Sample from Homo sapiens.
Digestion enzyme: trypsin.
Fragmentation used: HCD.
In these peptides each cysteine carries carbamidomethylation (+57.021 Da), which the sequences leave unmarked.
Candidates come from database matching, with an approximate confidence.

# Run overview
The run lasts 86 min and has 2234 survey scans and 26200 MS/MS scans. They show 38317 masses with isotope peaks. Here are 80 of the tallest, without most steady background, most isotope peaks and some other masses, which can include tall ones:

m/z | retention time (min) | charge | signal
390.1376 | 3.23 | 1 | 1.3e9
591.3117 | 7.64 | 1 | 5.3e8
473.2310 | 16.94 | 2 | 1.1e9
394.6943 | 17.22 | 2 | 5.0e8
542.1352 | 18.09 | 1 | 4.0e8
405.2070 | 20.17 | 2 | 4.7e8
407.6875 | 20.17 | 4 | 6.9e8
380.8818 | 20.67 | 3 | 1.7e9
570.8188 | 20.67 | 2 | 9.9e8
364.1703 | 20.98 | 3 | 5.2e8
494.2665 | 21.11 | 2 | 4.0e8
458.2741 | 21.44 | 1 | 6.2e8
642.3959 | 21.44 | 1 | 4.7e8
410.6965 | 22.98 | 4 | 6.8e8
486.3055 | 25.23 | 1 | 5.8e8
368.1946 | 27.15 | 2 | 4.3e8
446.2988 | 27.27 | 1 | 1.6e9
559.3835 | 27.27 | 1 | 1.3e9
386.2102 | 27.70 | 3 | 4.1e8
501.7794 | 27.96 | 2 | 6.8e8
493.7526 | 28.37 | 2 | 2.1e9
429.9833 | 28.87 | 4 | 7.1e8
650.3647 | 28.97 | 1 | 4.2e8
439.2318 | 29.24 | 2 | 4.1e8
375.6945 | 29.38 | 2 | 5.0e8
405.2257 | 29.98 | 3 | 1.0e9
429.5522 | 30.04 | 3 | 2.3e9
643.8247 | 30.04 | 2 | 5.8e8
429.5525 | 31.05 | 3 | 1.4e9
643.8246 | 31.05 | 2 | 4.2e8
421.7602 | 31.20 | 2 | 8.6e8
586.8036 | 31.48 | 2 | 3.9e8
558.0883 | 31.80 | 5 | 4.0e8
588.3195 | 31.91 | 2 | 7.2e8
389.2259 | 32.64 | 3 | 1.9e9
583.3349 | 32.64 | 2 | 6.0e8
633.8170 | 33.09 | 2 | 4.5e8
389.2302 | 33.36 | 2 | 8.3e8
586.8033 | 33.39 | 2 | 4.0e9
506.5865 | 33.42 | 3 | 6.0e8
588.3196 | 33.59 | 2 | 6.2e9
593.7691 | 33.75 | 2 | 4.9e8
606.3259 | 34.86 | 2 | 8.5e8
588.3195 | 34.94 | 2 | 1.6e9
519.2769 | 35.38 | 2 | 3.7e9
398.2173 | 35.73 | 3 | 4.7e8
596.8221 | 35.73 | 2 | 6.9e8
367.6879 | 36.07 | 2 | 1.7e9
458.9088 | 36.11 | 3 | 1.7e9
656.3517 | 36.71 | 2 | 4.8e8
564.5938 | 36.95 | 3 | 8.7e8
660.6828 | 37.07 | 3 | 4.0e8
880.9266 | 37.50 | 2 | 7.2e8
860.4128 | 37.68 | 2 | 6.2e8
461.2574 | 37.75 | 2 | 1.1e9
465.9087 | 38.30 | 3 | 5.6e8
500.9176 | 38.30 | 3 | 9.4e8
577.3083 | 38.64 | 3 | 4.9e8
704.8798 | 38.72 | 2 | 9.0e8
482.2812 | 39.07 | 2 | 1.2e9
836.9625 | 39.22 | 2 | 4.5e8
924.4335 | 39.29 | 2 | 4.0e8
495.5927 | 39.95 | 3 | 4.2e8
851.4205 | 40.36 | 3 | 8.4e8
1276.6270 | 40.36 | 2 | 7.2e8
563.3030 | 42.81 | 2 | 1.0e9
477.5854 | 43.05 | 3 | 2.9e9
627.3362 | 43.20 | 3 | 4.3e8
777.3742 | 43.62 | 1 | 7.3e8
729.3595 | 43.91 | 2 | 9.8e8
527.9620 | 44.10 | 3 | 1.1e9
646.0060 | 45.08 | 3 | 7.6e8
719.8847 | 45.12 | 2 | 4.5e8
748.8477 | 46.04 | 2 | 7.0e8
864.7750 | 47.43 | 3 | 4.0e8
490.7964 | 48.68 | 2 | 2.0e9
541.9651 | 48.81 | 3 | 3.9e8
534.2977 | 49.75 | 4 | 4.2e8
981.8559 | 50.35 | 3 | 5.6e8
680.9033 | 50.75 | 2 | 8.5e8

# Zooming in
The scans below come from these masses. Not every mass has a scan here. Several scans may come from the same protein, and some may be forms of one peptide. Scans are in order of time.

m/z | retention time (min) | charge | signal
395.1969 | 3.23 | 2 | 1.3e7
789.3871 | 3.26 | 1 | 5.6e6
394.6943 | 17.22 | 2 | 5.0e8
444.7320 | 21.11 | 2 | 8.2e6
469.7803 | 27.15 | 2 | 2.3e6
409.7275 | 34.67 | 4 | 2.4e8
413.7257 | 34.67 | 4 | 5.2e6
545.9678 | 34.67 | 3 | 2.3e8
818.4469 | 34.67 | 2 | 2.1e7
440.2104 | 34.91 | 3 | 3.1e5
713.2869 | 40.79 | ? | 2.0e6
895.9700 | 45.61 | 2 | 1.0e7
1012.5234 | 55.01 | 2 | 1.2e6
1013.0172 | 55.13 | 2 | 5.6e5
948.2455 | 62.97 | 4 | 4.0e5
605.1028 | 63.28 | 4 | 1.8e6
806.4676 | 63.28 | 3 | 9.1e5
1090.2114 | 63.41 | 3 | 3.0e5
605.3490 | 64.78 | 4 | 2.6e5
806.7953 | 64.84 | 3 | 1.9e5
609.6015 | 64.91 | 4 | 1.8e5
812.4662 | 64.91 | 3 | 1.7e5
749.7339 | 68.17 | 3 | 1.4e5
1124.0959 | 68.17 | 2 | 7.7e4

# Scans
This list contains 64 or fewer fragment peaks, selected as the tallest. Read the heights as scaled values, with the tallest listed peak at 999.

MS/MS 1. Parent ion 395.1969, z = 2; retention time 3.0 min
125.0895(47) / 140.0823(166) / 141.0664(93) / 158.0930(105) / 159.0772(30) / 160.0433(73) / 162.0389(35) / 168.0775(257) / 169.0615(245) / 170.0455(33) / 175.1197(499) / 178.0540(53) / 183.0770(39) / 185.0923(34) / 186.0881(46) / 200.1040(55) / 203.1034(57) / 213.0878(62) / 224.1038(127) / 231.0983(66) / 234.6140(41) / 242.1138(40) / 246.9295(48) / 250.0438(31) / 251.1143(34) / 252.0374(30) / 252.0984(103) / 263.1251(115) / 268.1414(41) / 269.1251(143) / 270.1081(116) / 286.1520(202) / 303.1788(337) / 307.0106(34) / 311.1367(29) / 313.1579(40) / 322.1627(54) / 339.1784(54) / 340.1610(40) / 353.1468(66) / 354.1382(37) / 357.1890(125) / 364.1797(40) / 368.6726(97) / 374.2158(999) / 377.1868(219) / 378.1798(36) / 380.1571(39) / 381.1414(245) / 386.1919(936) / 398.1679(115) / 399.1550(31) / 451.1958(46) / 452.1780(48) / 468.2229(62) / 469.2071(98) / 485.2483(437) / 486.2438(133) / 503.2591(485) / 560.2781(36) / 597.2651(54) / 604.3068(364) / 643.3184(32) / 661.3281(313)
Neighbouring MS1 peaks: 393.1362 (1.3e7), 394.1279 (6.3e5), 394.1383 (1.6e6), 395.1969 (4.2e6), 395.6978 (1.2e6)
ID: QGTEAQR, probability 99%
Assignments:
125.0895(47) ? / 140.0823(166) ? / 141.0664(93) internal GT-18 / 158.0930(105) a2 / 159.0772(30) internal GT / 160.0433(73) ? / 162.0389(35) ? / 168.0775(257) b2-18 / 169.0615(245) b2-17 / 170.0455(33) ? / 175.1197(499) y1 / 178.0540(53) ? / 183.0770(39) ? / 185.0923(34) ? / 186.0881(46) b2 / 200.1040(55) internal AQ / 203.1034(57) internal TE-28 / 213.0878(62) internal TE-18 / 224.1038(127) ? / 231.0983(66) internal TE / 234.6140(41) ? / 242.1138(40) ? / 246.9295(48) ? / 250.0438(31) ? / 251.1143(34) ? / 252.0374(30) ? / 252.0984(103) ? / 263.1251(115) ? / 268.1414(41) ? / 269.1251(143) b3-18 / 270.1081(116) b3-17 / 286.1520(202) y2-17 / 303.1788(337) y2 / 307.0106(34) ? / 311.1367(29) ? / 313.1579(40) ? / 322.1627(54) y6-18^2+ / 339.1784(54) ? / 340.1610(40) ? / 353.1468(66) ? / 354.1382(37) ? / 357.1890(125) y3-17 / 364.1797(40) ? / 368.6726(97) ? / 374.2158(999) y3 / 377.1868(219) ? / 378.1798(36) ? / 380.1571(39) ? / 381.1414(245) ? / 386.1919(936) parent-18^2+ / 398.1679(115) b4-18 / 399.1550(31) b4-17 / 451.1958(46) ? / 452.1780(48) ? / 468.2229(62) ? / 469.2071(98) b5-18 / 485.2483(437) y4-18 / 486.2438(133) ? / 503.2591(485) y4 / 560.2781(36) ? / 597.2651(54) b6-18 / 604.3068(364) y5 / 643.3184(32) y6-18 / 661.3281(313) y6

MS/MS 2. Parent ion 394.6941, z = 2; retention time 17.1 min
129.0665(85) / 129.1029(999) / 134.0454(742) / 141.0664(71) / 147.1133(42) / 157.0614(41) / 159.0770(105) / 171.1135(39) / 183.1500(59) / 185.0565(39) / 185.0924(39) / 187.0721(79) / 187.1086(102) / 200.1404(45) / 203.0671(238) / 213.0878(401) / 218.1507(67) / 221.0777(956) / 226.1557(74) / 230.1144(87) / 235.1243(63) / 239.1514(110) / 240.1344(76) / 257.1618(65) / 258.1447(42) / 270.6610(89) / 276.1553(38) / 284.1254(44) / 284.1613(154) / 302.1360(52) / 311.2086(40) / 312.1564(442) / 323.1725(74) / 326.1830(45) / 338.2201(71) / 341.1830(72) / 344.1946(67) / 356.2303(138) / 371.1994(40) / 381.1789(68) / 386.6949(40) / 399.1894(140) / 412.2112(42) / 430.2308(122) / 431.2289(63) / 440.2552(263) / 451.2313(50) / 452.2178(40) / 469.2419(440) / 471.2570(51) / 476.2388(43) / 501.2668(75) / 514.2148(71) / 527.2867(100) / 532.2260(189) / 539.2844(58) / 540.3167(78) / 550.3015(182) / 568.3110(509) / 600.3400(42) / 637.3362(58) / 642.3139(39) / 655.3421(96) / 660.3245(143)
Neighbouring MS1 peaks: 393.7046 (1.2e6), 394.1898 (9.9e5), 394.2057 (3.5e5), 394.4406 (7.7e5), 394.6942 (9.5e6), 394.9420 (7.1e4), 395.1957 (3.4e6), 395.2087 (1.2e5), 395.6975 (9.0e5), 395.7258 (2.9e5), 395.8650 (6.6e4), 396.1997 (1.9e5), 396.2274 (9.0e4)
ID: no confident match

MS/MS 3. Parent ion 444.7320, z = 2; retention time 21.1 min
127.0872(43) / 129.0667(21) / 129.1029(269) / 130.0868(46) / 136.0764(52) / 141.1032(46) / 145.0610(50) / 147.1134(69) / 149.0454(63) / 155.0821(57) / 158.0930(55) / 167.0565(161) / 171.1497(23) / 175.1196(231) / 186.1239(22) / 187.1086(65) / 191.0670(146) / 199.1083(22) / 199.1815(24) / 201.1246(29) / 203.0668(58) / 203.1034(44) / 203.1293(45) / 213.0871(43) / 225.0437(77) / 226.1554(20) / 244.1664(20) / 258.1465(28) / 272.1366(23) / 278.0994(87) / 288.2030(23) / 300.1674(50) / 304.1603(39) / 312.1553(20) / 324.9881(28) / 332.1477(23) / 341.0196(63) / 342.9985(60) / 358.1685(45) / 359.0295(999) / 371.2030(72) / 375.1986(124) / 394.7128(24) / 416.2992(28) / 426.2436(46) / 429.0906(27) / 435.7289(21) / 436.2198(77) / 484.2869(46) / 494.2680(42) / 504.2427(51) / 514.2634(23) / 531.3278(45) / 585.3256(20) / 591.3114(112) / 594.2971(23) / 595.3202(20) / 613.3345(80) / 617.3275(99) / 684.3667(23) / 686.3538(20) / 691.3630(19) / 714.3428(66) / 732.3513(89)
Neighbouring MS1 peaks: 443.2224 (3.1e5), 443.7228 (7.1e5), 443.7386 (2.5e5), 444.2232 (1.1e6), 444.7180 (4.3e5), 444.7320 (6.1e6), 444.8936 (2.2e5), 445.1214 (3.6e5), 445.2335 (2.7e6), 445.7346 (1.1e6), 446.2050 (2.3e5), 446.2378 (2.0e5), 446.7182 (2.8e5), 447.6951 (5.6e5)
ID: RDLEAER, probability 99%
Assignments:
127.0872(43) ? / 129.0667(21) ? / 129.1029(269) ? / 130.0868(46) ? / 136.0764(52) ? / 141.1032(46) ? / 145.0610(50) ? / 147.1134(69) ? / 149.0454(63) ? / 155.0821(57) ? / 158.0930(55) y1-17 / 167.0565(161) ? / 171.1497(23) ? / 175.1196(231) y1 / 186.1239(22) ? / 187.1086(65) ? / 191.0670(146) ? / 199.1083(22) ? / 199.1815(24) ? / 201.1246(29) ? / 203.0668(58) ? / 203.1034(44) ? / 203.1293(45) ? / 213.0871(43) ? / 225.0437(77) ? / 226.1554(20) ? / 244.1664(20) ? / 258.1465(28) ? / 272.1366(23) b2 / 278.0994(87) ? / 288.2030(23) ? / 300.1674(50) ? / 304.1603(39) y2 / 312.1553(20) ? / 324.9881(28) ? / 332.1477(23) ? / 341.0196(63) ? / 342.9985(60) ? / 358.1685(45) ? / 359.0295(999) ? / 371.2030(72) ? / 375.1986(124) y3 / 394.7128(24) ? / 416.2992(28) ? / 426.2436(46) ? / 429.0906(27) ? / 435.7289(21) parent-18^2+ / 436.2198(77) parent-17^2+ / 484.2869(46) ? / 494.2680(42) ? / 504.2427(51) y4 / 514.2634(23) b4 / 531.3278(45) ? / 585.3256(20) ? / 591.3114(112) ? / 594.2971(23) ? / 595.3202(20) ? / 613.3345(80) ? / 617.3275(99) y5 / 684.3667(23) ? / 686.3538(20) ? / 691.3630(19) ? / 714.3428(66) b6 / 732.3513(89) y6

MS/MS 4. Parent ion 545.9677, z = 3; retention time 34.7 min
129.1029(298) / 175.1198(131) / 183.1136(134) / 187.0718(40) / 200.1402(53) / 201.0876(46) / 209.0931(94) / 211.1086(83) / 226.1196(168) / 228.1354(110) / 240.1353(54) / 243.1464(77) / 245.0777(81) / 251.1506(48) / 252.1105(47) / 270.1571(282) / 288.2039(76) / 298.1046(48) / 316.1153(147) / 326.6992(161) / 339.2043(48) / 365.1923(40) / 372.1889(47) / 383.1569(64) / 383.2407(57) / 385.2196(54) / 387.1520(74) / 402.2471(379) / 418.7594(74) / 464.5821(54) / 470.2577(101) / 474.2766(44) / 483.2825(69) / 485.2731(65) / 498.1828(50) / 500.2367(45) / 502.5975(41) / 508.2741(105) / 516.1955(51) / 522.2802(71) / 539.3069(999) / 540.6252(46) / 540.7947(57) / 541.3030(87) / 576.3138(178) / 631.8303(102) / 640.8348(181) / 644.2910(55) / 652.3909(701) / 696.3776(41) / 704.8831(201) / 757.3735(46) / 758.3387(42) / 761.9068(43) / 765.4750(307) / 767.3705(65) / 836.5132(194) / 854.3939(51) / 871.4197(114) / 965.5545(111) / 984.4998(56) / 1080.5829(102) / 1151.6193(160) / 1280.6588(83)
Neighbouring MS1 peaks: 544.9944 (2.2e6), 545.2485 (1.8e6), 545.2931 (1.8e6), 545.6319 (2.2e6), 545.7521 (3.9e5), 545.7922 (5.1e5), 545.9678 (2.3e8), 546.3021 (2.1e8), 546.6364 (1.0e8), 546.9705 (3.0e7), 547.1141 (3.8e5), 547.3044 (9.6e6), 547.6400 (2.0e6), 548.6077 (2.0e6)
ID: LNKEADEALLHNLR, probability 99%
Assignments:
129.1029(298) ? / 175.1198(131) y1 / 183.1136(134) ? / 187.0718(40) internal AD / 200.1402(53) a2 / 201.0876(46) internal EA / 209.0931(94) ? / 211.1086(83) b2-17 / 226.1196(168) ? / 228.1354(110) b2 / 240.1353(54) ? / 243.1464(77) internal NK / 245.0777(81) internal DE / 251.1506(48) internal LH / 252.1105(47) internal HN / 270.1571(282) y4^2+ / 288.2039(76) y2 / 298.1046(48) internal EAD-18 / 316.1153(147) internal EAD / 326.6992(161) y5^2+ / 339.2043(48) b3-17 / 365.1923(40) internal LHN / 372.1889(47) internal NKE / 383.1569(64) ? / 383.2407(57) y6^2+ / 385.2196(54) y3-17 / 387.1520(74) internal ADEA / 402.2471(379) y3 / 418.7594(74) y7^2+ / 464.5821(54) ? / 470.2577(101) y12^3+ / 474.2766(44) y8-18^2+ / 483.2825(69) y8^2+ / 485.2731(65) b4 / 498.1828(50) ? / 500.2367(45) ? / 502.5975(41) ? / 508.2741(105) y13^3+ / 516.1955(51) ? / 522.2802(71) y4-17 / 539.3069(999) y4 / 540.6252(46) ? / 540.7947(57) y9^2+ / 541.3030(87) ? / 576.3138(178) y10^2+ / 631.8303(102) y11-18^2+ / 640.8348(181) y11^2+ / 644.2910(55) ? / 652.3909(701) y5 / 696.3776(41) ? / 704.8831(201) y12^2+ / 757.3735(46) ? / 758.3387(42) ? / 761.9068(43) y13^2+ / 765.4750(307) y6 / 767.3705(65) ? / 836.5132(194) y7 / 854.3939(51) b8-17 / 871.4197(114) b8 / 965.5545(111) y8 / 984.4998(56) b9 / 1080.5829(102) y9 / 1151.6193(160) y10 / 1280.6588(83) y11

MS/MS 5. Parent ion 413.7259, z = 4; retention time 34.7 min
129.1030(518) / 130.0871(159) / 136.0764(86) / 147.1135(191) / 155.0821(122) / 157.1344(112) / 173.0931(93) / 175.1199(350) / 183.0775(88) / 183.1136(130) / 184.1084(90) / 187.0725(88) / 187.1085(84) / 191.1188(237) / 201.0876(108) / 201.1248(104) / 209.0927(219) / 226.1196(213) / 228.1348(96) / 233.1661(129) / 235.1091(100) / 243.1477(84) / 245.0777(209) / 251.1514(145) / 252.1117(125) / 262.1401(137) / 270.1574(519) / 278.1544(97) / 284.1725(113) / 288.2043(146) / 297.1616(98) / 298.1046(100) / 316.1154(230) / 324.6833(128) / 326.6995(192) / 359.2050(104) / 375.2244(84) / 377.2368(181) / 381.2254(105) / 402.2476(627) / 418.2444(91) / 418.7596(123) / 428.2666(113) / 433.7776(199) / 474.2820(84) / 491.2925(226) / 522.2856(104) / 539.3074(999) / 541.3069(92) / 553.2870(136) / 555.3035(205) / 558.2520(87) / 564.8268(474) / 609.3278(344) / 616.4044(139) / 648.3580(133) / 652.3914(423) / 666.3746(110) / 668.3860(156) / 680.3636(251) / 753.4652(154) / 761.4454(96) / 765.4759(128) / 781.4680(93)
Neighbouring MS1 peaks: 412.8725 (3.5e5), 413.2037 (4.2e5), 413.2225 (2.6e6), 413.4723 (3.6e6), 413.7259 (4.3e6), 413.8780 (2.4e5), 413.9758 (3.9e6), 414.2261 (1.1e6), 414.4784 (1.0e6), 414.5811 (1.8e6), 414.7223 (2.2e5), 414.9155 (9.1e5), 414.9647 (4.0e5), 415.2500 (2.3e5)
ID: unidentified

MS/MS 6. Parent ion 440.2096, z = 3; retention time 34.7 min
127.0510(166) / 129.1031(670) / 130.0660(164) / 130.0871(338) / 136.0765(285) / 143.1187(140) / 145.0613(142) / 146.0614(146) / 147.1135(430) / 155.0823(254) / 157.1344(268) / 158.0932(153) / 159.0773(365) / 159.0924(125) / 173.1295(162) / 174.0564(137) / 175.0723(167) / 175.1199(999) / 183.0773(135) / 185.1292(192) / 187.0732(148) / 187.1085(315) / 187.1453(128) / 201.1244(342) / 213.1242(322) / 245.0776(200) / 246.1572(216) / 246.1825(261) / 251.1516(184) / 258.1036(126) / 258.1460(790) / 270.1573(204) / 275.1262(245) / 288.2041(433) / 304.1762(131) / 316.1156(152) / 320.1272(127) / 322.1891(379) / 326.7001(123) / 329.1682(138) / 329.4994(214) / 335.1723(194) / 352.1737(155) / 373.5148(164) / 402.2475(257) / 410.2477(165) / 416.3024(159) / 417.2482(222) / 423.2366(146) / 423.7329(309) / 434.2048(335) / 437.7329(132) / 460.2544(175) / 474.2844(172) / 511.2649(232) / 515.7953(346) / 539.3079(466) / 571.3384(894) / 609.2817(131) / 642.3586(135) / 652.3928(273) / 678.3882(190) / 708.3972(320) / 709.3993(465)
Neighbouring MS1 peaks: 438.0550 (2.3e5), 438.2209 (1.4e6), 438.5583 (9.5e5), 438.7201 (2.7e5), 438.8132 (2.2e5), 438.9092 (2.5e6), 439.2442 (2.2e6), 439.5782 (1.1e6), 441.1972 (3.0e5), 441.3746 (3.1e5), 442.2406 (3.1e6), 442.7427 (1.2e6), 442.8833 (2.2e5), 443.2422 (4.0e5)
Relative to scan 4, the neutral mass is about 317.27 Da lighter. Recurring here: scan 4's y1, y2, y3, y4, y4^2+, y5 and y5^2+.
ID: EADEALLHNLR with a calcium ion in place of two protons (+37.947 Da) (unlocalised), probability 90%
Assignments:
127.0510(166) ? / 129.1031(670) ? / 130.0660(164) ? / 130.0871(338) ? / 136.0765(285) ? / 143.1187(140) ? / 145.0613(142) ? / 146.0614(146) ? / 147.1135(430) ? / 155.0823(254) ? / 157.1344(268) ? / 158.0932(153) y1-17 / 159.0773(365) ? / 159.0924(125) ? / 173.1295(162) ? / 174.0564(137) ? / 175.0723(167) ? / 175.1199(999) y1 / 183.0773(135) b2-18 / 185.1292(192) ? / 187.0732(148) ? / 187.1085(315) ? / 187.1453(128) ? / 201.1244(342) ? / 213.1242(322) ? / 245.0776(200) ? / 246.1572(216) ? / 246.1825(261) ? / 251.1516(184) ? / 258.1036(126) ? / 258.1460(790) ? / 270.1573(204) y4^2+ / 275.1262(245) ? / 288.2041(433) y2 / 304.1762(131) ? / 316.1156(152) b3 / 320.1272(127) ? / 322.1891(379) ? / 326.7001(123) y5^2+ / 329.1682(138) ? / 329.4994(214) ? / 335.1723(194) y8^3+ / 352.1737(155) ? / 373.5148(164) y9^3+ / 402.2475(257) y3 / 410.2477(165) y7-17^2+ / 416.3024(159) ? / 417.2482(222) ? / 423.2366(146) ? / 423.7329(309) ? / 434.2048(335) parent-18^3+ / 437.7329(132) ? / 460.2544(175) ? / 474.2844(172) ? / 511.2649(232) ? / 515.7953(346) ? / 539.3079(466) y4 / 571.3384(894) ? / 609.2817(131) ? / 642.3586(135) ? / 652.3928(273) y5 / 678.3882(190) ? / 708.3972(320) ? / 709.3993(465) ?

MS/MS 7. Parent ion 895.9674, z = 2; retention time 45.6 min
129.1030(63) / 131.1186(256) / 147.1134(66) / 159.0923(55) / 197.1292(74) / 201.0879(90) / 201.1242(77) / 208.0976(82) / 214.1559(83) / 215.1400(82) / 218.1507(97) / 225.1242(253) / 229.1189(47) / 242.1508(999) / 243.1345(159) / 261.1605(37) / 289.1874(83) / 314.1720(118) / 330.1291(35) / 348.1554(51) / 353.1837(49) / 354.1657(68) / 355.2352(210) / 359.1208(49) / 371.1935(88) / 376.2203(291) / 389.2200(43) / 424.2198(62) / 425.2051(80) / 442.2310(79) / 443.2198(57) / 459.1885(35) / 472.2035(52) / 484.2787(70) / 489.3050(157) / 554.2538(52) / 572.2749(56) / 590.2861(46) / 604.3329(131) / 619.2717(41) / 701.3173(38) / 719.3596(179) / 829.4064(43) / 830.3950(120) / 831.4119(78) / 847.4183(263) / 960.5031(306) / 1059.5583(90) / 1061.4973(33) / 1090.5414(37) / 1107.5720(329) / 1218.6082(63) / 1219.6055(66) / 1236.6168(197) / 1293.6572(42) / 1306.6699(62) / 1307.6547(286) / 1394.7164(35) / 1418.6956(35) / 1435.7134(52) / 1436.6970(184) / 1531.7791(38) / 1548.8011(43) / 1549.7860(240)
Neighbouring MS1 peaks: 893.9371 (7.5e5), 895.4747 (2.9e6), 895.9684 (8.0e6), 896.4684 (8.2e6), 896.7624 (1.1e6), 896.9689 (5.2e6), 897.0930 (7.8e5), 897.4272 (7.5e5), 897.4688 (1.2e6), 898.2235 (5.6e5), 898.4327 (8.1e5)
ID: LQLEAQ(+0.98)FLQDDISAAK, probability 99%
Assignments:
129.1030(63) y1-18 / 131.1186(256) ? / 147.1134(66) y1 / 159.0923(55) ? / 197.1292(74) ? / 201.0879(90) internal EA / 201.1242(77) y2-17 / 208.0976(82) ? / 214.1559(83) a2 / 215.1400(82) internal LE-28 / 218.1507(97) y2 / 225.1242(253) b2-17 / 229.1189(47) internal DI / 242.1508(999) b2 / 243.1345(159) internal LE / 261.1605(37) internal FL / 289.1874(83) y3 / 314.1720(118) internal LEA / 330.1291(35) internal EAQ(+0.98) / 348.1554(51) internal AQ(+0.98)F / 353.1837(49) internal QLE-18 / 354.1657(68) ? / 355.2352(210) b3 / 359.1208(49) internal QDD / 371.1935(88) internal QLE / 376.2203(291) y4 / 389.2200(43) internal FLQ / 424.2198(62) ? / 425.2051(80) ? / 442.2310(79) internal QLEA / 443.2198(57) ? / 459.1885(35) ? / 472.2035(52) internal LQDD / 484.2787(70) b4 / 489.3050(157) y5 / 554.2538(52) ? / 572.2749(56) ? / 590.2861(46) ? / 604.3329(131) y6 / 619.2717(41) ? / 701.3173(38) ? / 719.3596(179) y7 / 829.4064(43) y8-18 / 830.3950(120) y8-17 / 831.4119(78) ? / 847.4183(263) y8 / 960.5031(306) y9 / 1059.5583(90) ? / 1061.4973(33) ? / 1090.5414(37) y10-17 / 1107.5720(329) y10 / 1218.6082(63) y11-18 / 1219.6055(66) y11-18 13C / 1236.6168(197) y11 / 1293.6572(42) ? / 1306.6699(62) ? / 1307.6547(286) y12 / 1394.7164(35) ? / 1418.6956(35) y13-18 / 1435.7134(52) ? / 1436.6970(184) y13 / 1531.7791(38) y14-18 / 1548.8011(43) ? / 1549.7860(240) y14

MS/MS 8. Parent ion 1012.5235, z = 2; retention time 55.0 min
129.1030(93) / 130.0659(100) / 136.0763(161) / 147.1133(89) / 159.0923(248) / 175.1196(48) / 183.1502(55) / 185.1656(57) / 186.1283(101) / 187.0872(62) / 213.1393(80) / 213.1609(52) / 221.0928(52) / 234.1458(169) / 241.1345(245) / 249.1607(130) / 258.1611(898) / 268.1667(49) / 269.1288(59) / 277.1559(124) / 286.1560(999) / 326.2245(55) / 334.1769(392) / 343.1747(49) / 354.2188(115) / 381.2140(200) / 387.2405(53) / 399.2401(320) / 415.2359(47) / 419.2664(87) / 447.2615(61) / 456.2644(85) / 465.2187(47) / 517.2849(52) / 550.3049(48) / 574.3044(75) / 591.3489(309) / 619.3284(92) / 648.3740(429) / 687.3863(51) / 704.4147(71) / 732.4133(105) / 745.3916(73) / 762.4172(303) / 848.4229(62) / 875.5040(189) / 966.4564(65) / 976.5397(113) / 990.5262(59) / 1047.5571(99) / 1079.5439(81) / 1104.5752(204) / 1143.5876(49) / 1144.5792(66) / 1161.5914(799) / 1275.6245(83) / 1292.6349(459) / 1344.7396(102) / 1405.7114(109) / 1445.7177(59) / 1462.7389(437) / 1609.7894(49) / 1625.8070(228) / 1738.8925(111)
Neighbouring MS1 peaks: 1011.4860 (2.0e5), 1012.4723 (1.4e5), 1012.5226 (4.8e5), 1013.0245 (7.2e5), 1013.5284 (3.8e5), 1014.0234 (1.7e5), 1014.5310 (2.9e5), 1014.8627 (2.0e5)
ID: WVLYGLMGGGDINGPLFSK, probability 99%
Assignments:
129.1030(93) y1-18 / 130.0659(100) ? / 136.0763(161) imm. Y / 147.1133(89) y1 / 159.0923(248) imm. W / 175.1196(48) ? / 183.1502(55) ? / 185.1656(57) internal VL-28 / 186.1283(101) ? / 187.0872(62) ? / 213.1393(80) ? / 213.1609(52) internal VL / 221.0928(52) internal YG / 234.1458(169) y2 / 241.1345(245) ? / 249.1607(130) internal LY-28 / 258.1611(898) a2 / 268.1667(49) internal GPL / 269.1288(59) ? / 277.1559(124) internal LY / 286.1560(999) b2 / 326.2245(55) ? / 334.1769(392) internal LYG / 343.1747(49) ? / 354.2188(115) ? / 381.2140(200) y3 / 387.2405(53) ? / 399.2401(320) b3 / 415.2359(47) internal GPLF / 419.2664(87) ? / 447.2615(61) internal LYGL / 456.2644(85) ? / 465.2187(47) internal YGLM / 517.2849(52) ? / 550.3049(48) ? / 574.3044(75) ? / 591.3489(309) y5 / 619.3284(92) b5 / 648.3740(429) y6 / 687.3863(51) ? / 704.4147(71) a6 / 732.4133(105) b6 / 745.3916(73) y7-17 / 762.4172(303) y7 / 848.4229(62) ? / 875.5040(189) y8 / 966.4564(65) ? / 976.5397(113) ? / 990.5262(59) y9 / 1047.5571(99) y10 / 1079.5439(81) ? / 1104.5752(204) y11 / 1143.5876(49) y12-18 / 1144.5792(66) y12-17 / 1161.5914(799) y12 / 1275.6245(83) ? / 1292.6349(459) y13 / 1344.7396(102) ? / 1405.7114(109) y14 / 1445.7177(59) y15-17 / 1462.7389(437) y15 / 1609.7894(49) ? / 1625.8070(228) y16 / 1738.8925(111) y17

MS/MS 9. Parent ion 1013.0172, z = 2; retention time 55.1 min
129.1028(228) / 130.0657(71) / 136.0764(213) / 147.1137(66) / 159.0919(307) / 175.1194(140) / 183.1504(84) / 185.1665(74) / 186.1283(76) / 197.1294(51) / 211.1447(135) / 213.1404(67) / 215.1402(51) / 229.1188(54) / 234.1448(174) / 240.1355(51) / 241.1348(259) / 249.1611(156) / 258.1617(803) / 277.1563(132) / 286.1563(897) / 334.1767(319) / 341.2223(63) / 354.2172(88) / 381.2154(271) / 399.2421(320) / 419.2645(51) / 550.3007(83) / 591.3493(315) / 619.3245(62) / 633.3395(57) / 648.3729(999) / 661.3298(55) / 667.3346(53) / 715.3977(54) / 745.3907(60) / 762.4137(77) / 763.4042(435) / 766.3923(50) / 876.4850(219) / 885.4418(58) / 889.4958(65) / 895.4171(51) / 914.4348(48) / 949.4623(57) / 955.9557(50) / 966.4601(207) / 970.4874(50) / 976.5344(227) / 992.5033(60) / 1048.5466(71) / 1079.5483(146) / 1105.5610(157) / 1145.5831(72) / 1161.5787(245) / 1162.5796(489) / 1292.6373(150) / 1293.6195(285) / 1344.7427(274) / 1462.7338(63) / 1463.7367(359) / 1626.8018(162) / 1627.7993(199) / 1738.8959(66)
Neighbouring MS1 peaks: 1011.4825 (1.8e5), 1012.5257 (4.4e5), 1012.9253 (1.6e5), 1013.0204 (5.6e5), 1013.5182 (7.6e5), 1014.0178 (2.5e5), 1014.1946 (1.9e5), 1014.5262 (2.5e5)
Relative to scan 8, the neutral mass is about 0.99 Da heavier. Recurring here: scan 8's b2, b3, b5, y1, y2, y3, y5 and y6. Moved by the same mass: scan 8's y7 to 763.4042, y8 to 876.4850, y10 to 1048.5466, y11 to 1105.5610, y12 to 1162.5796.
ID: WVLYGLMGGGDIN(+0.98)GPLFSK, probability 98%
Assignments:
129.1028(228) y1-18 / 130.0657(71) ? / 136.0764(213) imm. Y / 147.1137(66) y1 / 159.0919(307) imm. W / 175.1194(140) ? / 183.1504(84) internal PL-28 / 185.1665(74) ? / 186.1283(76) ? / 197.1294(51) ? / 211.1447(135) internal PL / 213.1404(67) ? / 215.1402(51) ? / 229.1188(54) internal DI / 234.1448(174) y2 / 240.1355(51) ? / 241.1348(259) ? / 249.1611(156) internal LY-28 / 258.1617(803) a2 / 277.1563(132) internal LY / 286.1563(897) b2 / 334.1767(319) internal LYG / 341.2223(63) ? / 354.2172(88) ? / 381.2154(271) y3 / 399.2421(320) b3 / 419.2645(51) ? / 550.3007(83) ? / 591.3493(315) y5 / 619.3245(62) b5 / 633.3395(57) ? / 648.3729(999) y6 / 661.3298(55) ? / 667.3346(53) ? / 715.3977(54) ? / 745.3907(60) y7-18 / 762.4137(77) ? / 763.4042(435) y7 / 766.3923(50) ? / 876.4850(219) y8 / 885.4418(58) ? / 889.4958(65) ? / 895.4171(51) ? / 914.4348(48) ? / 949.4623(57) ? / 955.9557(50) ? / 966.4601(207) ? / 970.4874(50) ? / 976.5344(227) ? / 992.5033(60) ? / 1048.5466(71) y10 / 1079.5483(146) ? / 1105.5610(157) y11 / 1145.5831(72) ? / 1161.5787(245) ? / 1162.5796(489) y12 / 1292.6373(150) ? / 1293.6195(285) y13 / 1344.7427(274) ? / 1462.7338(63) ? / 1463.7367(359) y15 / 1626.8018(162) y16 / 1627.7993(199) b16-17 / 1738.8959(66) ?

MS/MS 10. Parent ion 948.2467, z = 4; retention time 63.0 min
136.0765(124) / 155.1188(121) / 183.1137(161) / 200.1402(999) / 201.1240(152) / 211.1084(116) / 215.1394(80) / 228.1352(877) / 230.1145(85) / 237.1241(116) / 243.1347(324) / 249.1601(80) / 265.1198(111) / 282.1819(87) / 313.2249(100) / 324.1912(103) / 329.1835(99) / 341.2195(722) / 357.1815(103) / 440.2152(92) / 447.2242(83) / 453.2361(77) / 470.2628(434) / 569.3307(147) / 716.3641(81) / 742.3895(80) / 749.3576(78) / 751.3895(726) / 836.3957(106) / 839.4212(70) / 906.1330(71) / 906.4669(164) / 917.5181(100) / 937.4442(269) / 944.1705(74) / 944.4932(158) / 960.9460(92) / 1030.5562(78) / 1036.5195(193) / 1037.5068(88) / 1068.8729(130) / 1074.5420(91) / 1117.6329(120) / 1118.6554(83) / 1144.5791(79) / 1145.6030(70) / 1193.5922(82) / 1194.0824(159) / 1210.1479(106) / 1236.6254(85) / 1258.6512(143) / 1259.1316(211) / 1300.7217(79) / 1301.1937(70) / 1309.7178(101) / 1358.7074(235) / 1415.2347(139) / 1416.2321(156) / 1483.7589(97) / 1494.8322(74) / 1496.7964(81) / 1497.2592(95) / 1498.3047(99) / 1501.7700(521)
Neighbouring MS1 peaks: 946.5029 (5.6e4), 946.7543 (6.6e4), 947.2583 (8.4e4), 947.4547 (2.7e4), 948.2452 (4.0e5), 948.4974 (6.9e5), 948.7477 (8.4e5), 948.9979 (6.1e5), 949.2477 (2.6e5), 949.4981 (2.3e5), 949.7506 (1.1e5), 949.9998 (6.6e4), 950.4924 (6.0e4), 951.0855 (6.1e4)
ID: NLLEVQTYISILQQIIHTT(+79.97)PPASIVTSGMREEK, probability 70% / NLLEVQTYISILQQIIHT(+79.97)TPPASIVTSGMREEK, probability 25%
Assignments for the leading candidate:
136.0765(124) imm. Y / 155.1188(121) ? / 183.1137(161) internal IS-18 / 200.1402(999) a2 / 201.1240(152) internal IS / 211.1084(116) b2-17 / 215.1394(80) internal LE-28 / 228.1352(877) b2 / 230.1145(85) internal QT / 237.1241(116) internal TY-28 / 243.1347(324) internal LE / 249.1601(80) ? / 265.1198(111) internal TY / 282.1819(87) ? / 313.2249(100) a3 / 324.1912(103) b3-17 / 329.1835(99) internal VQT / 341.2195(722) b3 / 357.1815(103) ? / 440.2152(92) ? / 447.2242(83) ? / 453.2361(77) b4-17 / 470.2628(434) b4 / 569.3307(147) b5 / 716.3641(81) y19^3+ / 742.3895(80) y14-18^2+ / 749.3576(78) y6 / 751.3895(726) y14^2+ / 836.3957(106) y7 / 839.4212(70) y22^3+ / 906.1330(71) y24^3+ / 906.4669(164) y24^3+ 13C / 917.5181(100) ? / 937.4442(269) y8 / 944.1705(74) ? / 944.4932(158) ? / 960.9460(92) y17^2+ / 1030.5562(78) ? / 1036.5195(193) y9 / 1037.5068(88) ? / 1068.8729(130) ? / 1074.5420(91) y28^3+ / 1117.6329(120) ? / 1118.6554(83) ? / 1144.5791(79) b10-17 / 1145.6030(70) ? / 1193.5922(82) y21-17^2+ / 1194.0824(159) ? / 1210.1479(106) ? / 1236.6254(85) y11 / 1258.6512(143) ? / 1259.1316(211) ? / 1300.7217(79) ? / 1301.1937(70) ? / 1309.7178(101) y24-98^2+ / 1358.7074(235) y24^2+ / 1415.2347(139) y25^2+ / 1416.2321(156) ? / 1483.7589(97) y14-18 / 1494.8322(74) ? / 1496.7964(81) ? / 1497.2592(95) ? / 1498.3047(99) y27-98^2+ / 1501.7700(521) y14

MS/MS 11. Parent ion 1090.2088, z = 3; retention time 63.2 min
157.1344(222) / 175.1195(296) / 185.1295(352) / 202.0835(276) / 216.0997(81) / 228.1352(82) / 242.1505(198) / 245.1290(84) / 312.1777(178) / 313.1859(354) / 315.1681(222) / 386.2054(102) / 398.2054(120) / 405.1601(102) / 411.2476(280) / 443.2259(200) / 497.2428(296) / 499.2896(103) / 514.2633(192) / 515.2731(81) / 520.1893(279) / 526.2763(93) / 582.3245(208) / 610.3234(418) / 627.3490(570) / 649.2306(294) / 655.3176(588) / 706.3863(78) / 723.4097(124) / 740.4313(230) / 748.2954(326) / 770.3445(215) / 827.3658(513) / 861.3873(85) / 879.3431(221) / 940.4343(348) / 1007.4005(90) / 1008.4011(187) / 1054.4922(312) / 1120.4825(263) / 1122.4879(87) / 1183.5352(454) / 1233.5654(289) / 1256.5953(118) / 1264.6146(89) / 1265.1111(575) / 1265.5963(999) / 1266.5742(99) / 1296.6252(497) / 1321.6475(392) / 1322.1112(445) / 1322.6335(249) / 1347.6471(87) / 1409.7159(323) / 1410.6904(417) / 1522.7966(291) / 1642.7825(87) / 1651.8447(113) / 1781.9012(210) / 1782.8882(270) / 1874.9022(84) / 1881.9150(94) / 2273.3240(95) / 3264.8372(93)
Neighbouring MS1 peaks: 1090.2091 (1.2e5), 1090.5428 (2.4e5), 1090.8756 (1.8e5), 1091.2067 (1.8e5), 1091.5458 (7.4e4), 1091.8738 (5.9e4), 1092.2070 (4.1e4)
ID: ALQSNIIPFCDEVMQLLLENLGN(+0.98)EN(+0.98)VHR, probability 99%
Assignments:
157.1344(222) a2 / 175.1195(296) y1 / 185.1295(352) b2 / 202.0835(276) internal SN / 216.0997(81) internal QS / 228.1352(82) internal NI / 242.1505(198) internal LQ / 245.1290(84) internal PF / 312.1777(178) y2 / 313.1859(354) b3 / 315.1681(222) internal SNI / 386.2054(102) ? / 398.2054(120) ? / 405.1601(102) internal PFC / 411.2476(280) y3 / 443.2259(200) internal LQSN / 497.2428(296) b5-17 / 499.2896(103) ? / 514.2633(192) b5 / 515.2731(81) ? / 520.1893(279) internal PFCD / 526.2763(93) y4 / 582.3245(208) ? / 610.3234(418) b6-17 / 627.3490(570) b6 / 649.2306(294) internal PFCDE / 655.3176(588) y5 / 706.3863(78) ? / 723.4097(124) b7-17 / 740.4313(230) b7 / 748.2954(326) internal PFCDEV / 770.3445(215) y6 / 827.3658(513) y7 / 861.3873(85) ? / 879.3431(221) ? / 940.4343(348) ? / 1007.4005(90) ? / 1008.4011(187) ? / 1054.4922(312) y9 / 1120.4825(263) ? / 1122.4879(87) ? / 1183.5352(454) y10 / 1233.5654(289) ? / 1256.5953(118) y21-17^2+ / 1264.6146(89) ? / 1265.1111(575) y21^2+ / 1265.5963(999) ? / 1266.5742(99) ? / 1296.6252(497) y11 / 1321.6475(392) y22^2+ / 1322.1112(445) ? / 1322.6335(249) ? / 1347.6471(87) ? / 1409.7159(323) y12 / 1410.6904(417) ? / 1522.7966(291) y13 / 1642.7825(87) ? / 1651.8447(113) ? / 1781.9012(210) y15 / 1782.8882(270) ? / 1874.9022(84) ? / 1881.9150(94) ? / 2273.3240(95) ? / 3264.8372(93) ?

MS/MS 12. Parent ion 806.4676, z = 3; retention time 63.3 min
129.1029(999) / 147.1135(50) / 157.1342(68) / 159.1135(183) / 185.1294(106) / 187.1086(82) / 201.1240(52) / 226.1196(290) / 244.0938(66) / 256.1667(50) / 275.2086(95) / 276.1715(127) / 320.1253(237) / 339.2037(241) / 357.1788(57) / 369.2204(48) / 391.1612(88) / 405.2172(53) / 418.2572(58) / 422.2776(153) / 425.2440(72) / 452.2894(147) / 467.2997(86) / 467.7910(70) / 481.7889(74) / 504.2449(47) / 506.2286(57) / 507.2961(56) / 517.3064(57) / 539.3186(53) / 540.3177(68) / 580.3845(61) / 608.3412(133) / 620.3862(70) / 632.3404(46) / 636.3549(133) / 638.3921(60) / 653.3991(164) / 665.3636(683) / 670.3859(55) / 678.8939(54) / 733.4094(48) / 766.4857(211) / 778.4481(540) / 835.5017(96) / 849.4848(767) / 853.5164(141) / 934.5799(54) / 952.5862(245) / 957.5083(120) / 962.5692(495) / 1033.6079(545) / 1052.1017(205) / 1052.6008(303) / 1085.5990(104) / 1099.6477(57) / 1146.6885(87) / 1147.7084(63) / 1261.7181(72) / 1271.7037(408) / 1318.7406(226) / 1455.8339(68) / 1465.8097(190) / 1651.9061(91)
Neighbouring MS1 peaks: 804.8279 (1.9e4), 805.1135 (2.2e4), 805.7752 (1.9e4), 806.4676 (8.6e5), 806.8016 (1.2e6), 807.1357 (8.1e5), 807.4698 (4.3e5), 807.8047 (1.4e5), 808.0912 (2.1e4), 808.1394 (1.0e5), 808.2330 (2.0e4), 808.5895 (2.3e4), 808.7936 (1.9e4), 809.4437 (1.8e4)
ID: SVKPQILSVFGDIALAIGGEFKK, probability 99%
Assignments:
129.1029(999) y1-18 / 147.1135(50) y1 / 157.1342(68) internal IA-28 / 159.1135(183) a2 / 185.1294(106) internal IA / 187.1086(82) b2 / 201.1240(52) internal LS / 226.1196(290) internal PQ / 244.0938(66) internal GGE / 256.1667(50) internal ALA / 275.2086(95) y2 / 276.1715(127) internal FK / 320.1253(237) internal FGD / 339.2037(241) internal PQI / 357.1788(57) internal GDIA / 369.2204(48) ? / 391.1612(88) internal GGEF / 405.2172(53) internal EFK / 418.2572(58) b8-18^2+ / 422.2776(153) y3 / 425.2440(72) y8^2+ / 452.2894(147) internal PQIL / 467.2997(86) internal KPQI / 467.7910(70) b9-18^2+ / 481.7889(74) y9^2+ / 504.2449(47) ? / 506.2286(57) ? / 507.2961(56) ? / 517.3064(57) y10^2+ / 539.3186(53) internal PQILS / 540.3177(68) b5 / 580.3845(61) ? / 608.3412(133) y5 / 620.3862(70) ? / 632.3404(46) ? / 636.3549(133) b12^2+ / 638.3921(60) internal PQILSV / 653.3991(164) b6 / 665.3636(683) y6 / 670.3859(55) ? / 678.8939(54) ? / 733.4094(48) y14^2+ / 766.4857(211) b7 / 778.4481(540) y7 / 835.5017(96) b8-18 / 849.4848(767) y8 / 853.5164(141) b8 / 934.5799(54) b9-18 / 952.5862(245) b9 / 957.5083(120) ? / 962.5692(495) y9 / 1033.6079(545) y10 / 1052.1017(205) y20^2+ / 1052.6008(303) y20^2+ 13C / 1085.5990(104) ? / 1099.6477(57) b10 / 1146.6885(87) y11 / 1147.7084(63) ? / 1261.7181(72) y12 / 1271.7037(408) b12 / 1318.7406(226) y13 / 1455.8339(68) b14 / 1465.8097(190) y14 / 1651.9061(91) y16

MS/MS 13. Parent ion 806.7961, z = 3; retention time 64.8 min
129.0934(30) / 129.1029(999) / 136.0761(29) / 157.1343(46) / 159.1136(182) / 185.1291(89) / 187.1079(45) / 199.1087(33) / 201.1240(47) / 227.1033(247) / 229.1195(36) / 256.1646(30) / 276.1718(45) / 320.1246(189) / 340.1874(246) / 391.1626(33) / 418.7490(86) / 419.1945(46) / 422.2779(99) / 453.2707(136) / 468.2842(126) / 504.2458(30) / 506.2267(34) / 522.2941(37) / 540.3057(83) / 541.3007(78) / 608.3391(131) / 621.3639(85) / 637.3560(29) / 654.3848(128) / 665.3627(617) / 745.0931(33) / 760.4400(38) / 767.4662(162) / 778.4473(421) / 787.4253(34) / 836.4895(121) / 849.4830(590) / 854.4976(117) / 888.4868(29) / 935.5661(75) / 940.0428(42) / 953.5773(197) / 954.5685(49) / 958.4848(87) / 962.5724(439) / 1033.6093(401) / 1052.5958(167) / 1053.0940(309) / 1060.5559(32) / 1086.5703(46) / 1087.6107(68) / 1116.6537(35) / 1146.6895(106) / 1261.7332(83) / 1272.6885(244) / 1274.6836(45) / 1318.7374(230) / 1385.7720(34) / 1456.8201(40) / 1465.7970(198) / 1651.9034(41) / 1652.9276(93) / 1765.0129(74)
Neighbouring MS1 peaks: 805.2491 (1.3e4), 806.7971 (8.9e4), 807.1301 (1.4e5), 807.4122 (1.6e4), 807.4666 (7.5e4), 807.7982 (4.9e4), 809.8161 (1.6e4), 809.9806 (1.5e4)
Compared with scan 12, this peptide measures about 0.99 Da heavier. The peaks in common include that scan's y8, y9, y10, y11, y12, y13, y14 and y16. Moved by the same mass: scan 12's b5 to 541.3007, b6 to 654.3848, b7 to 767.4662, b8 to 854.4976, b9 to 953.5773.
ID: SVKPQ(+0.98)ILSVFGDIALAIGGEFKK, probability 90%
Assignments:
129.0934(30) ? / 129.1029(999) y1-18 / 136.0761(29) ? / 157.1343(46) internal IA-28 / 159.1136(182) a2 / 185.1291(89) internal IA / 187.1079(45) b2 / 199.1087(33) internal PQ(+0.98)-28 / 201.1240(47) internal LS / 227.1033(247) internal PQ(+0.98) / 229.1195(36) internal DI / 256.1646(30) internal ALA / 276.1718(45) internal FK / 320.1246(189) internal FGD / 340.1874(246) internal PQ(+0.98)I / 391.1626(33) internal GGEF / 418.7490(86) b8-18^2+ / 419.1945(46) internal VFGD / 422.2779(99) y3 / 453.2707(136) internal PQ(+0.98)IL / 468.2842(126) b9-18^2+ / 504.2458(30) ? / 506.2267(34) ? / 522.2941(37) ? / 540.3057(83) internal PQ(+0.98)ILS / 541.3007(78) b5 / 608.3391(131) y5 / 621.3639(85) ? / 637.3560(29) b6-17 / 654.3848(128) b6 / 665.3627(617) y6 / 745.0931(33) ? / 760.4400(38) y7-18 / 767.4662(162) b7 / 778.4473(421) y7 / 787.4253(34) ? / 836.4895(121) b8-18 / 849.4830(590) y8 / 854.4976(117) b8 / 888.4868(29) ? / 935.5661(75) b9-18 / 940.0428(42) ? / 953.5773(197) b9 / 954.5685(49) ? / 958.4848(87) ? / 962.5724(439) y9 / 1033.6093(401) y10 / 1052.5958(167) y20^2+ / 1053.0940(309) y20^2+ 13C / 1060.5559(32) ? / 1086.5703(46) ? / 1087.6107(68) ? / 1116.6537(35) y21^2+ / 1146.6895(106) y11 / 1261.7332(83) y12 / 1272.6885(244) b12 / 1274.6836(45) ? / 1318.7374(230) y13 / 1385.7720(34) b13 / 1456.8201(40) b14 / 1465.7970(198) y14 / 1651.9034(41) y16 / 1652.9276(93) ? / 1765.0129(74) y17

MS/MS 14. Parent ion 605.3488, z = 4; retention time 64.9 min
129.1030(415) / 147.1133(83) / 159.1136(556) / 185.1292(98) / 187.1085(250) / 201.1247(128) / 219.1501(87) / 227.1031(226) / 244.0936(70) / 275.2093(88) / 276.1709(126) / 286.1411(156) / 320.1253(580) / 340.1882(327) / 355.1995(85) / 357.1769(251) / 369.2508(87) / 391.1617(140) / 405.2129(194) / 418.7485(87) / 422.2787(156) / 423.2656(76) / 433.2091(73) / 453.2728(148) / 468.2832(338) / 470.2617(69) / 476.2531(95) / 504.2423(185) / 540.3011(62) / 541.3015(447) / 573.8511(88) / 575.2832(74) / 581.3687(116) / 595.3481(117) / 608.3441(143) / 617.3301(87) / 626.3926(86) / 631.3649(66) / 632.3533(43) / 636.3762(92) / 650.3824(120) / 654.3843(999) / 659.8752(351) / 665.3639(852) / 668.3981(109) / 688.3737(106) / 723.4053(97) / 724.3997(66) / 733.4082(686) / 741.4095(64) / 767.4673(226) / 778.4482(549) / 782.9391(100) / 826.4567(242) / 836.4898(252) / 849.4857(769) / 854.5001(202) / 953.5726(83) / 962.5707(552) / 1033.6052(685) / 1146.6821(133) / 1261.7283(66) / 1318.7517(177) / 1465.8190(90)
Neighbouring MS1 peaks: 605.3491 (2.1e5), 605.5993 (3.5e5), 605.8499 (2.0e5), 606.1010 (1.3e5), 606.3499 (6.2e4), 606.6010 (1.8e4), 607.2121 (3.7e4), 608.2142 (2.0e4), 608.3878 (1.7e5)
Same neutral mass as scan 13, at another charge and at about the same time. The peaks in common include scan 13's y7, y8, y9, y10, y11, y12, y13 and y14.
ID: SVKPQ(+0.98)ILSVFGDIALAIGGEFKK, probability 98%
Assignments:
129.1030(415) y1-18 / 147.1133(83) y1 / 159.1136(556) a2 / 185.1292(98) internal IA / 187.1085(250) b2 / 201.1247(128) internal LS / 219.1501(87) ? / 227.1031(226) internal PQ(+0.98) / 244.0936(70) internal GGE / 275.2093(88) y2 / 276.1709(126) internal FK / 286.1411(156) internal GDI / 320.1253(580) internal FGD / 340.1882(327) internal PQ(+0.98)I / 355.1995(85) internal KPQ(+0.98) / 357.1769(251) internal GDIA / 369.2508(87) internal IALA / 391.1617(140) internal GGEF / 405.2129(194) internal EFK / 418.7485(87) b8-18^2+ / 422.2787(156) y3 / 423.2656(76) ? / 433.2091(73) internal FGDI / 453.2728(148) internal PQ(+0.98)IL / 468.2832(338) b9-18^2+ / 470.2617(69) ? / 476.2531(95) ? / 504.2423(185) ? / 540.3011(62) internal PQ(+0.98)ILS / 541.3015(447) b5 / 573.8511(88) y11^2+ / 575.2832(74) ? / 581.3687(116) ? / 595.3481(117) ? / 608.3441(143) y5 / 617.3301(87) ? / 626.3926(86) a6 / 631.3649(66) y12^2+ / 632.3533(43) ? / 636.3762(92) b6-18 / 650.3824(120) ? / 654.3843(999) b6 / 659.8752(351) y13^2+ / 665.3639(852) y6 / 668.3981(109) ? / 688.3737(106) ? / 723.4053(97) ? / 724.3997(66) y14-18^2+ / 733.4082(686) y14^2+ / 741.4095(64) ? / 767.4673(226) b7 / 778.4482(549) y7 / 782.9391(100) y15^2+ / 826.4567(242) y16^2+ / 836.4898(252) b8-18 / 849.4857(769) y8 / 854.5001(202) b8 / 953.5726(83) b9 / 962.5707(552) y9 / 1033.6052(685) y10 / 1146.6821(133) y11 / 1261.7283(66) y12 / 1318.7517(177) y13 / 1465.8190(90) y14

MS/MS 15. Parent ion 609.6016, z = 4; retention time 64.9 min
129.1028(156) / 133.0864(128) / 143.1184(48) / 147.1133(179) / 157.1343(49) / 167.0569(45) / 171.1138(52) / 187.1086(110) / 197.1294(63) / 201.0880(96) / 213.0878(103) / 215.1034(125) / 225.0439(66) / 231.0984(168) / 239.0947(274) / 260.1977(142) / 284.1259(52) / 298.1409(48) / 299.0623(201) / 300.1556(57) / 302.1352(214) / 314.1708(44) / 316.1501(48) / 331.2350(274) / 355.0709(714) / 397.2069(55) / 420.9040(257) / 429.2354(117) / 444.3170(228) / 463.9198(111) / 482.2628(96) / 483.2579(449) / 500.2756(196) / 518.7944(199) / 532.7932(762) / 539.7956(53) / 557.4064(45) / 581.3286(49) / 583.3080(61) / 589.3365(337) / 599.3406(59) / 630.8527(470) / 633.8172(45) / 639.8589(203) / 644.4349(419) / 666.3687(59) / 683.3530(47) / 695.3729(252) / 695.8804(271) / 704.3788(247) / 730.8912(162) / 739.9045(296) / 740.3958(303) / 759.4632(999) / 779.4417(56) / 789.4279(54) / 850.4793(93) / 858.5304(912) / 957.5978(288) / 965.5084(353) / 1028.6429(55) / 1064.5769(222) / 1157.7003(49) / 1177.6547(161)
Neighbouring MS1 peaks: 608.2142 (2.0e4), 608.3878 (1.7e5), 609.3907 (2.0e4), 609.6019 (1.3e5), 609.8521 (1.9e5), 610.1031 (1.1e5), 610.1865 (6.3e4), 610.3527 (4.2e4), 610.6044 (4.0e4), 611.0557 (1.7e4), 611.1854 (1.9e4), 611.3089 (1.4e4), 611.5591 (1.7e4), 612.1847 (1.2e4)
ID: TKVHAELADVLTEAVVDSILAIK, probability 99%
Assignments:
129.1028(156) y1-18 / 133.0864(128) ? / 143.1184(48) internal AV-28 / 147.1133(179) y1 / 157.1343(49) ? / 167.0569(45) ? / 171.1138(52) internal AV / 187.1086(110) internal DV-28 / 197.1294(63) ? / 201.0880(96) internal AE / 213.0878(103) internal TE-18 / 215.1034(125) internal DV / 225.0439(66) ? / 231.0984(168) internal TE / 239.0947(274) ? / 260.1977(142) y2 / 284.1259(52) internal TEA-18 / 298.1409(48) internal DSI-18 / 299.0623(201) ? / 300.1556(57) internal LAD / 302.1352(214) internal TEA / 314.1708(44) internal AEL / 316.1501(48) internal DSI / 331.2350(274) y3 / 355.0709(714) ? / 397.2069(55) ? / 420.9040(257) ? / 429.2354(117) internal DVLT / 444.3170(228) y4 / 463.9198(111) ? / 482.2628(96) ? / 483.2579(449) b9^2+ / 500.2756(196) ? / 518.7944(199) ? / 532.7932(762) b10^2+ / 539.7956(53) ? / 557.4064(45) y5 / 581.3286(49) ? / 583.3080(61) ? / 589.3365(337) b11^2+ / 599.3406(59) ? / 630.8527(470) b12-18^2+ / 633.8172(45) ? / 639.8589(203) b12^2+ / 644.4349(419) y6 / 666.3687(59) b6 / 683.3530(47) ? / 695.3729(252) b13-18^2+ / 695.8804(271) b13-18^2+ 13C / 704.3788(247) b13^2+ / 730.8912(162) b14-18^2+ / 739.9045(296) b14^2+ / 740.3958(303) ? / 759.4632(999) y7 / 779.4417(56) b7 / 789.4279(54) b15^2+ / 850.4793(93) b8 / 858.5304(912) y8 / 957.5978(288) y9 / 965.5084(353) b9 / 1028.6429(55) y10 / 1064.5769(222) b10 / 1157.7003(49) ? / 1177.6547(161) b11

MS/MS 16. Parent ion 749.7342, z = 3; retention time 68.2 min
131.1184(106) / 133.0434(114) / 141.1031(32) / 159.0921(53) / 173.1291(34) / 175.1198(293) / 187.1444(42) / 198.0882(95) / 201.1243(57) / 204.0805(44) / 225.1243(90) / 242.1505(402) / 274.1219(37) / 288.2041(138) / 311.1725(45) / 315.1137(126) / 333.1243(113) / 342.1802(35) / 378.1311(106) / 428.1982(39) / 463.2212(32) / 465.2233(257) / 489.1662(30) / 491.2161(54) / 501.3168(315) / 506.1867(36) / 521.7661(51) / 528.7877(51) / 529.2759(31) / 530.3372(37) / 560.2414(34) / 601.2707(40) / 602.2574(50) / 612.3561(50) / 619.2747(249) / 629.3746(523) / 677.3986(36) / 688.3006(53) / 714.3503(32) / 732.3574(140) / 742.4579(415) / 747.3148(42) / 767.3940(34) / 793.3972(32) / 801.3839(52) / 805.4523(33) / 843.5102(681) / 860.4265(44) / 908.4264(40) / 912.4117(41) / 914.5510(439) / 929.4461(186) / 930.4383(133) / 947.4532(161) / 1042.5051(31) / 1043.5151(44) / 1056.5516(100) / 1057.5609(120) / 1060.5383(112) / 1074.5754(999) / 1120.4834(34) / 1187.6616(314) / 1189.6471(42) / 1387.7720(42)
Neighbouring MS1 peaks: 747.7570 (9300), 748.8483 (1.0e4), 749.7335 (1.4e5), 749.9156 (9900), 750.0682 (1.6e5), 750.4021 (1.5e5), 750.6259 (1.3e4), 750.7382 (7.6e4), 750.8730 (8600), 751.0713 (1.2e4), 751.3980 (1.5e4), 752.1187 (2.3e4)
ID: IQFN(+0.98)DLQSLLCATLQNVLR, probability 95%
Assignments:
131.1184(106) ? / 133.0434(114) imm. C(cam) / 141.1031(32) ? / 159.0921(53) ? / 173.1291(34) internal SL-28 / 175.1198(293) y1 / 187.1444(42) ? / 198.0882(95) ? / 201.1243(57) internal SL / 204.0805(44) ? / 225.1243(90) b2-17 / 242.1505(402) b2 / 274.1219(37) internal LC / 288.2041(138) y2 / 311.1725(45) ? / 315.1137(126) internal CAT-18 / 333.1243(113) internal CAT / 342.1802(35) internal QNV / 378.1311(106) internal FN(+0.98)D / 428.1982(39) ? / 463.2212(32) ? / 465.2233(257) ? / 489.1662(30) ? / 491.2161(54) internal FN(+0.98)DL / 501.3168(315) y4 / 506.1867(36) internal QFN(+0.98)D / 521.7661(51) ? / 528.7877(51) y9-18^2+ / 529.2759(31) y9-17^2+ / 530.3372(37) ? / 560.2414(34) ? / 601.2707(40) b5-18 / 602.2574(50) ? / 612.3561(50) y5-17 / 619.2747(249) b5 / 629.3746(523) y5 / 677.3986(36) ? / 688.3006(53) ? / 714.3503(32) b6-18 / 732.3574(140) b6 / 742.4579(415) y6 / 747.3148(42) ? / 767.3940(34) ? / 793.3972(32) ? / 801.3839(52) ? / 805.4523(33) ? / 843.5102(681) y7 / 860.4265(44) b7 / 908.4264(40) ? / 912.4117(41) ? / 914.5510(439) y8 / 929.4461(186) b8-18 / 930.4383(133) ? / 947.4532(161) b8 / 1042.5051(31) ? / 1043.5151(44) b9-17 / 1056.5516(100) ? / 1057.5609(120) y9-17 / 1060.5383(112) b9 / 1074.5754(999) y9 / 1120.4834(34) ? / 1187.6616(314) y10 / 1189.6471(42) ? / 1387.7720(42) y12

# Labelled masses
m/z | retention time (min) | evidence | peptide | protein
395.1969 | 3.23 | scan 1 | QGTEAQR | BFSP1
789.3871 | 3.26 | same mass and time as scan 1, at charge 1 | QGTEAQR | BFSP1
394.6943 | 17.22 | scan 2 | unlabelled | -
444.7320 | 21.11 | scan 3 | RDLEAER | BFSP1
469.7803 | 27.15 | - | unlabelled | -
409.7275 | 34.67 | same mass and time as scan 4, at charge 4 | LNKEADEALLHNLR | BFSP1
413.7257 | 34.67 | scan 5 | unlabelled | -
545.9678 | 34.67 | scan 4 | LNKEADEALLHNLR | BFSP1
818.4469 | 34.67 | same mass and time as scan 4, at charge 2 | LNKEADEALLHNLR | BFSP1
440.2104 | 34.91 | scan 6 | EADEALLHNLR plus a calcium ion in place of two protons (+37.947 Da), site not determined | BFSP1
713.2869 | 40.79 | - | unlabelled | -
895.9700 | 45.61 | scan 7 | LQLEAQ(+0.98)FLQDDISAAK | BFSP1
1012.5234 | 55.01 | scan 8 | WVLYGLMGGGDINGPLFSK | TP53I3
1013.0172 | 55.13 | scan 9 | WVLYGLMGGGDIN(+0.98)GPLFSK | TP53I3
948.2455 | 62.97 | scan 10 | NLLEVQTYISILQQIIHTT(+79.97)PPASIVTSGMREEK (site uncertain) | BFSP1
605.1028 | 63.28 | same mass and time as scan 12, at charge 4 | SVKPQILSVFGDIALAIGGEFKK | KPNB1
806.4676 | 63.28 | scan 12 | SVKPQILSVFGDIALAIGGEFKK | KPNB1
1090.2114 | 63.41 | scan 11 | ALQSNIIPFCDEVMQLLLENLGN(+0.98)EN(+0.98)VHR | KPNB1
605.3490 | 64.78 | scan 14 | SVKPQ(+0.98)ILSVFGDIALAIGGEFKK | KPNB1
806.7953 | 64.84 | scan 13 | SVKPQ(+0.98)ILSVFGDIALAIGGEFKK | KPNB1
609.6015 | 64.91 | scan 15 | TKVHAELADVLTEAVVDSILAIK | CCT6A
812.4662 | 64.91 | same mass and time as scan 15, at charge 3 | TKVHAELADVLTEAVVDSILAIK | CCT6A
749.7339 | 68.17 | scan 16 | IQFN(+0.98)DLQSLLCATLQNVLR | KPNB1
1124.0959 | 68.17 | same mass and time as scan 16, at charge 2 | IQFN(+0.98)DLQSLLCATLQNVLR | KPNB1

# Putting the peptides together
- Scans 1, 3, 4, 6, 7 and 10: 6 peptides of Filensin (BFSP1, Q12934). These scans cover residues 100-106, 112-118, 144-173 and 179-211 of its 665 residues.
- Scans 11, 12, 13, 14 and 16: 3 peptides of Importin subunit beta-1 (KPNB1, Q14974). These scans cover residues 575-593 and 680-730 of its 876 residues.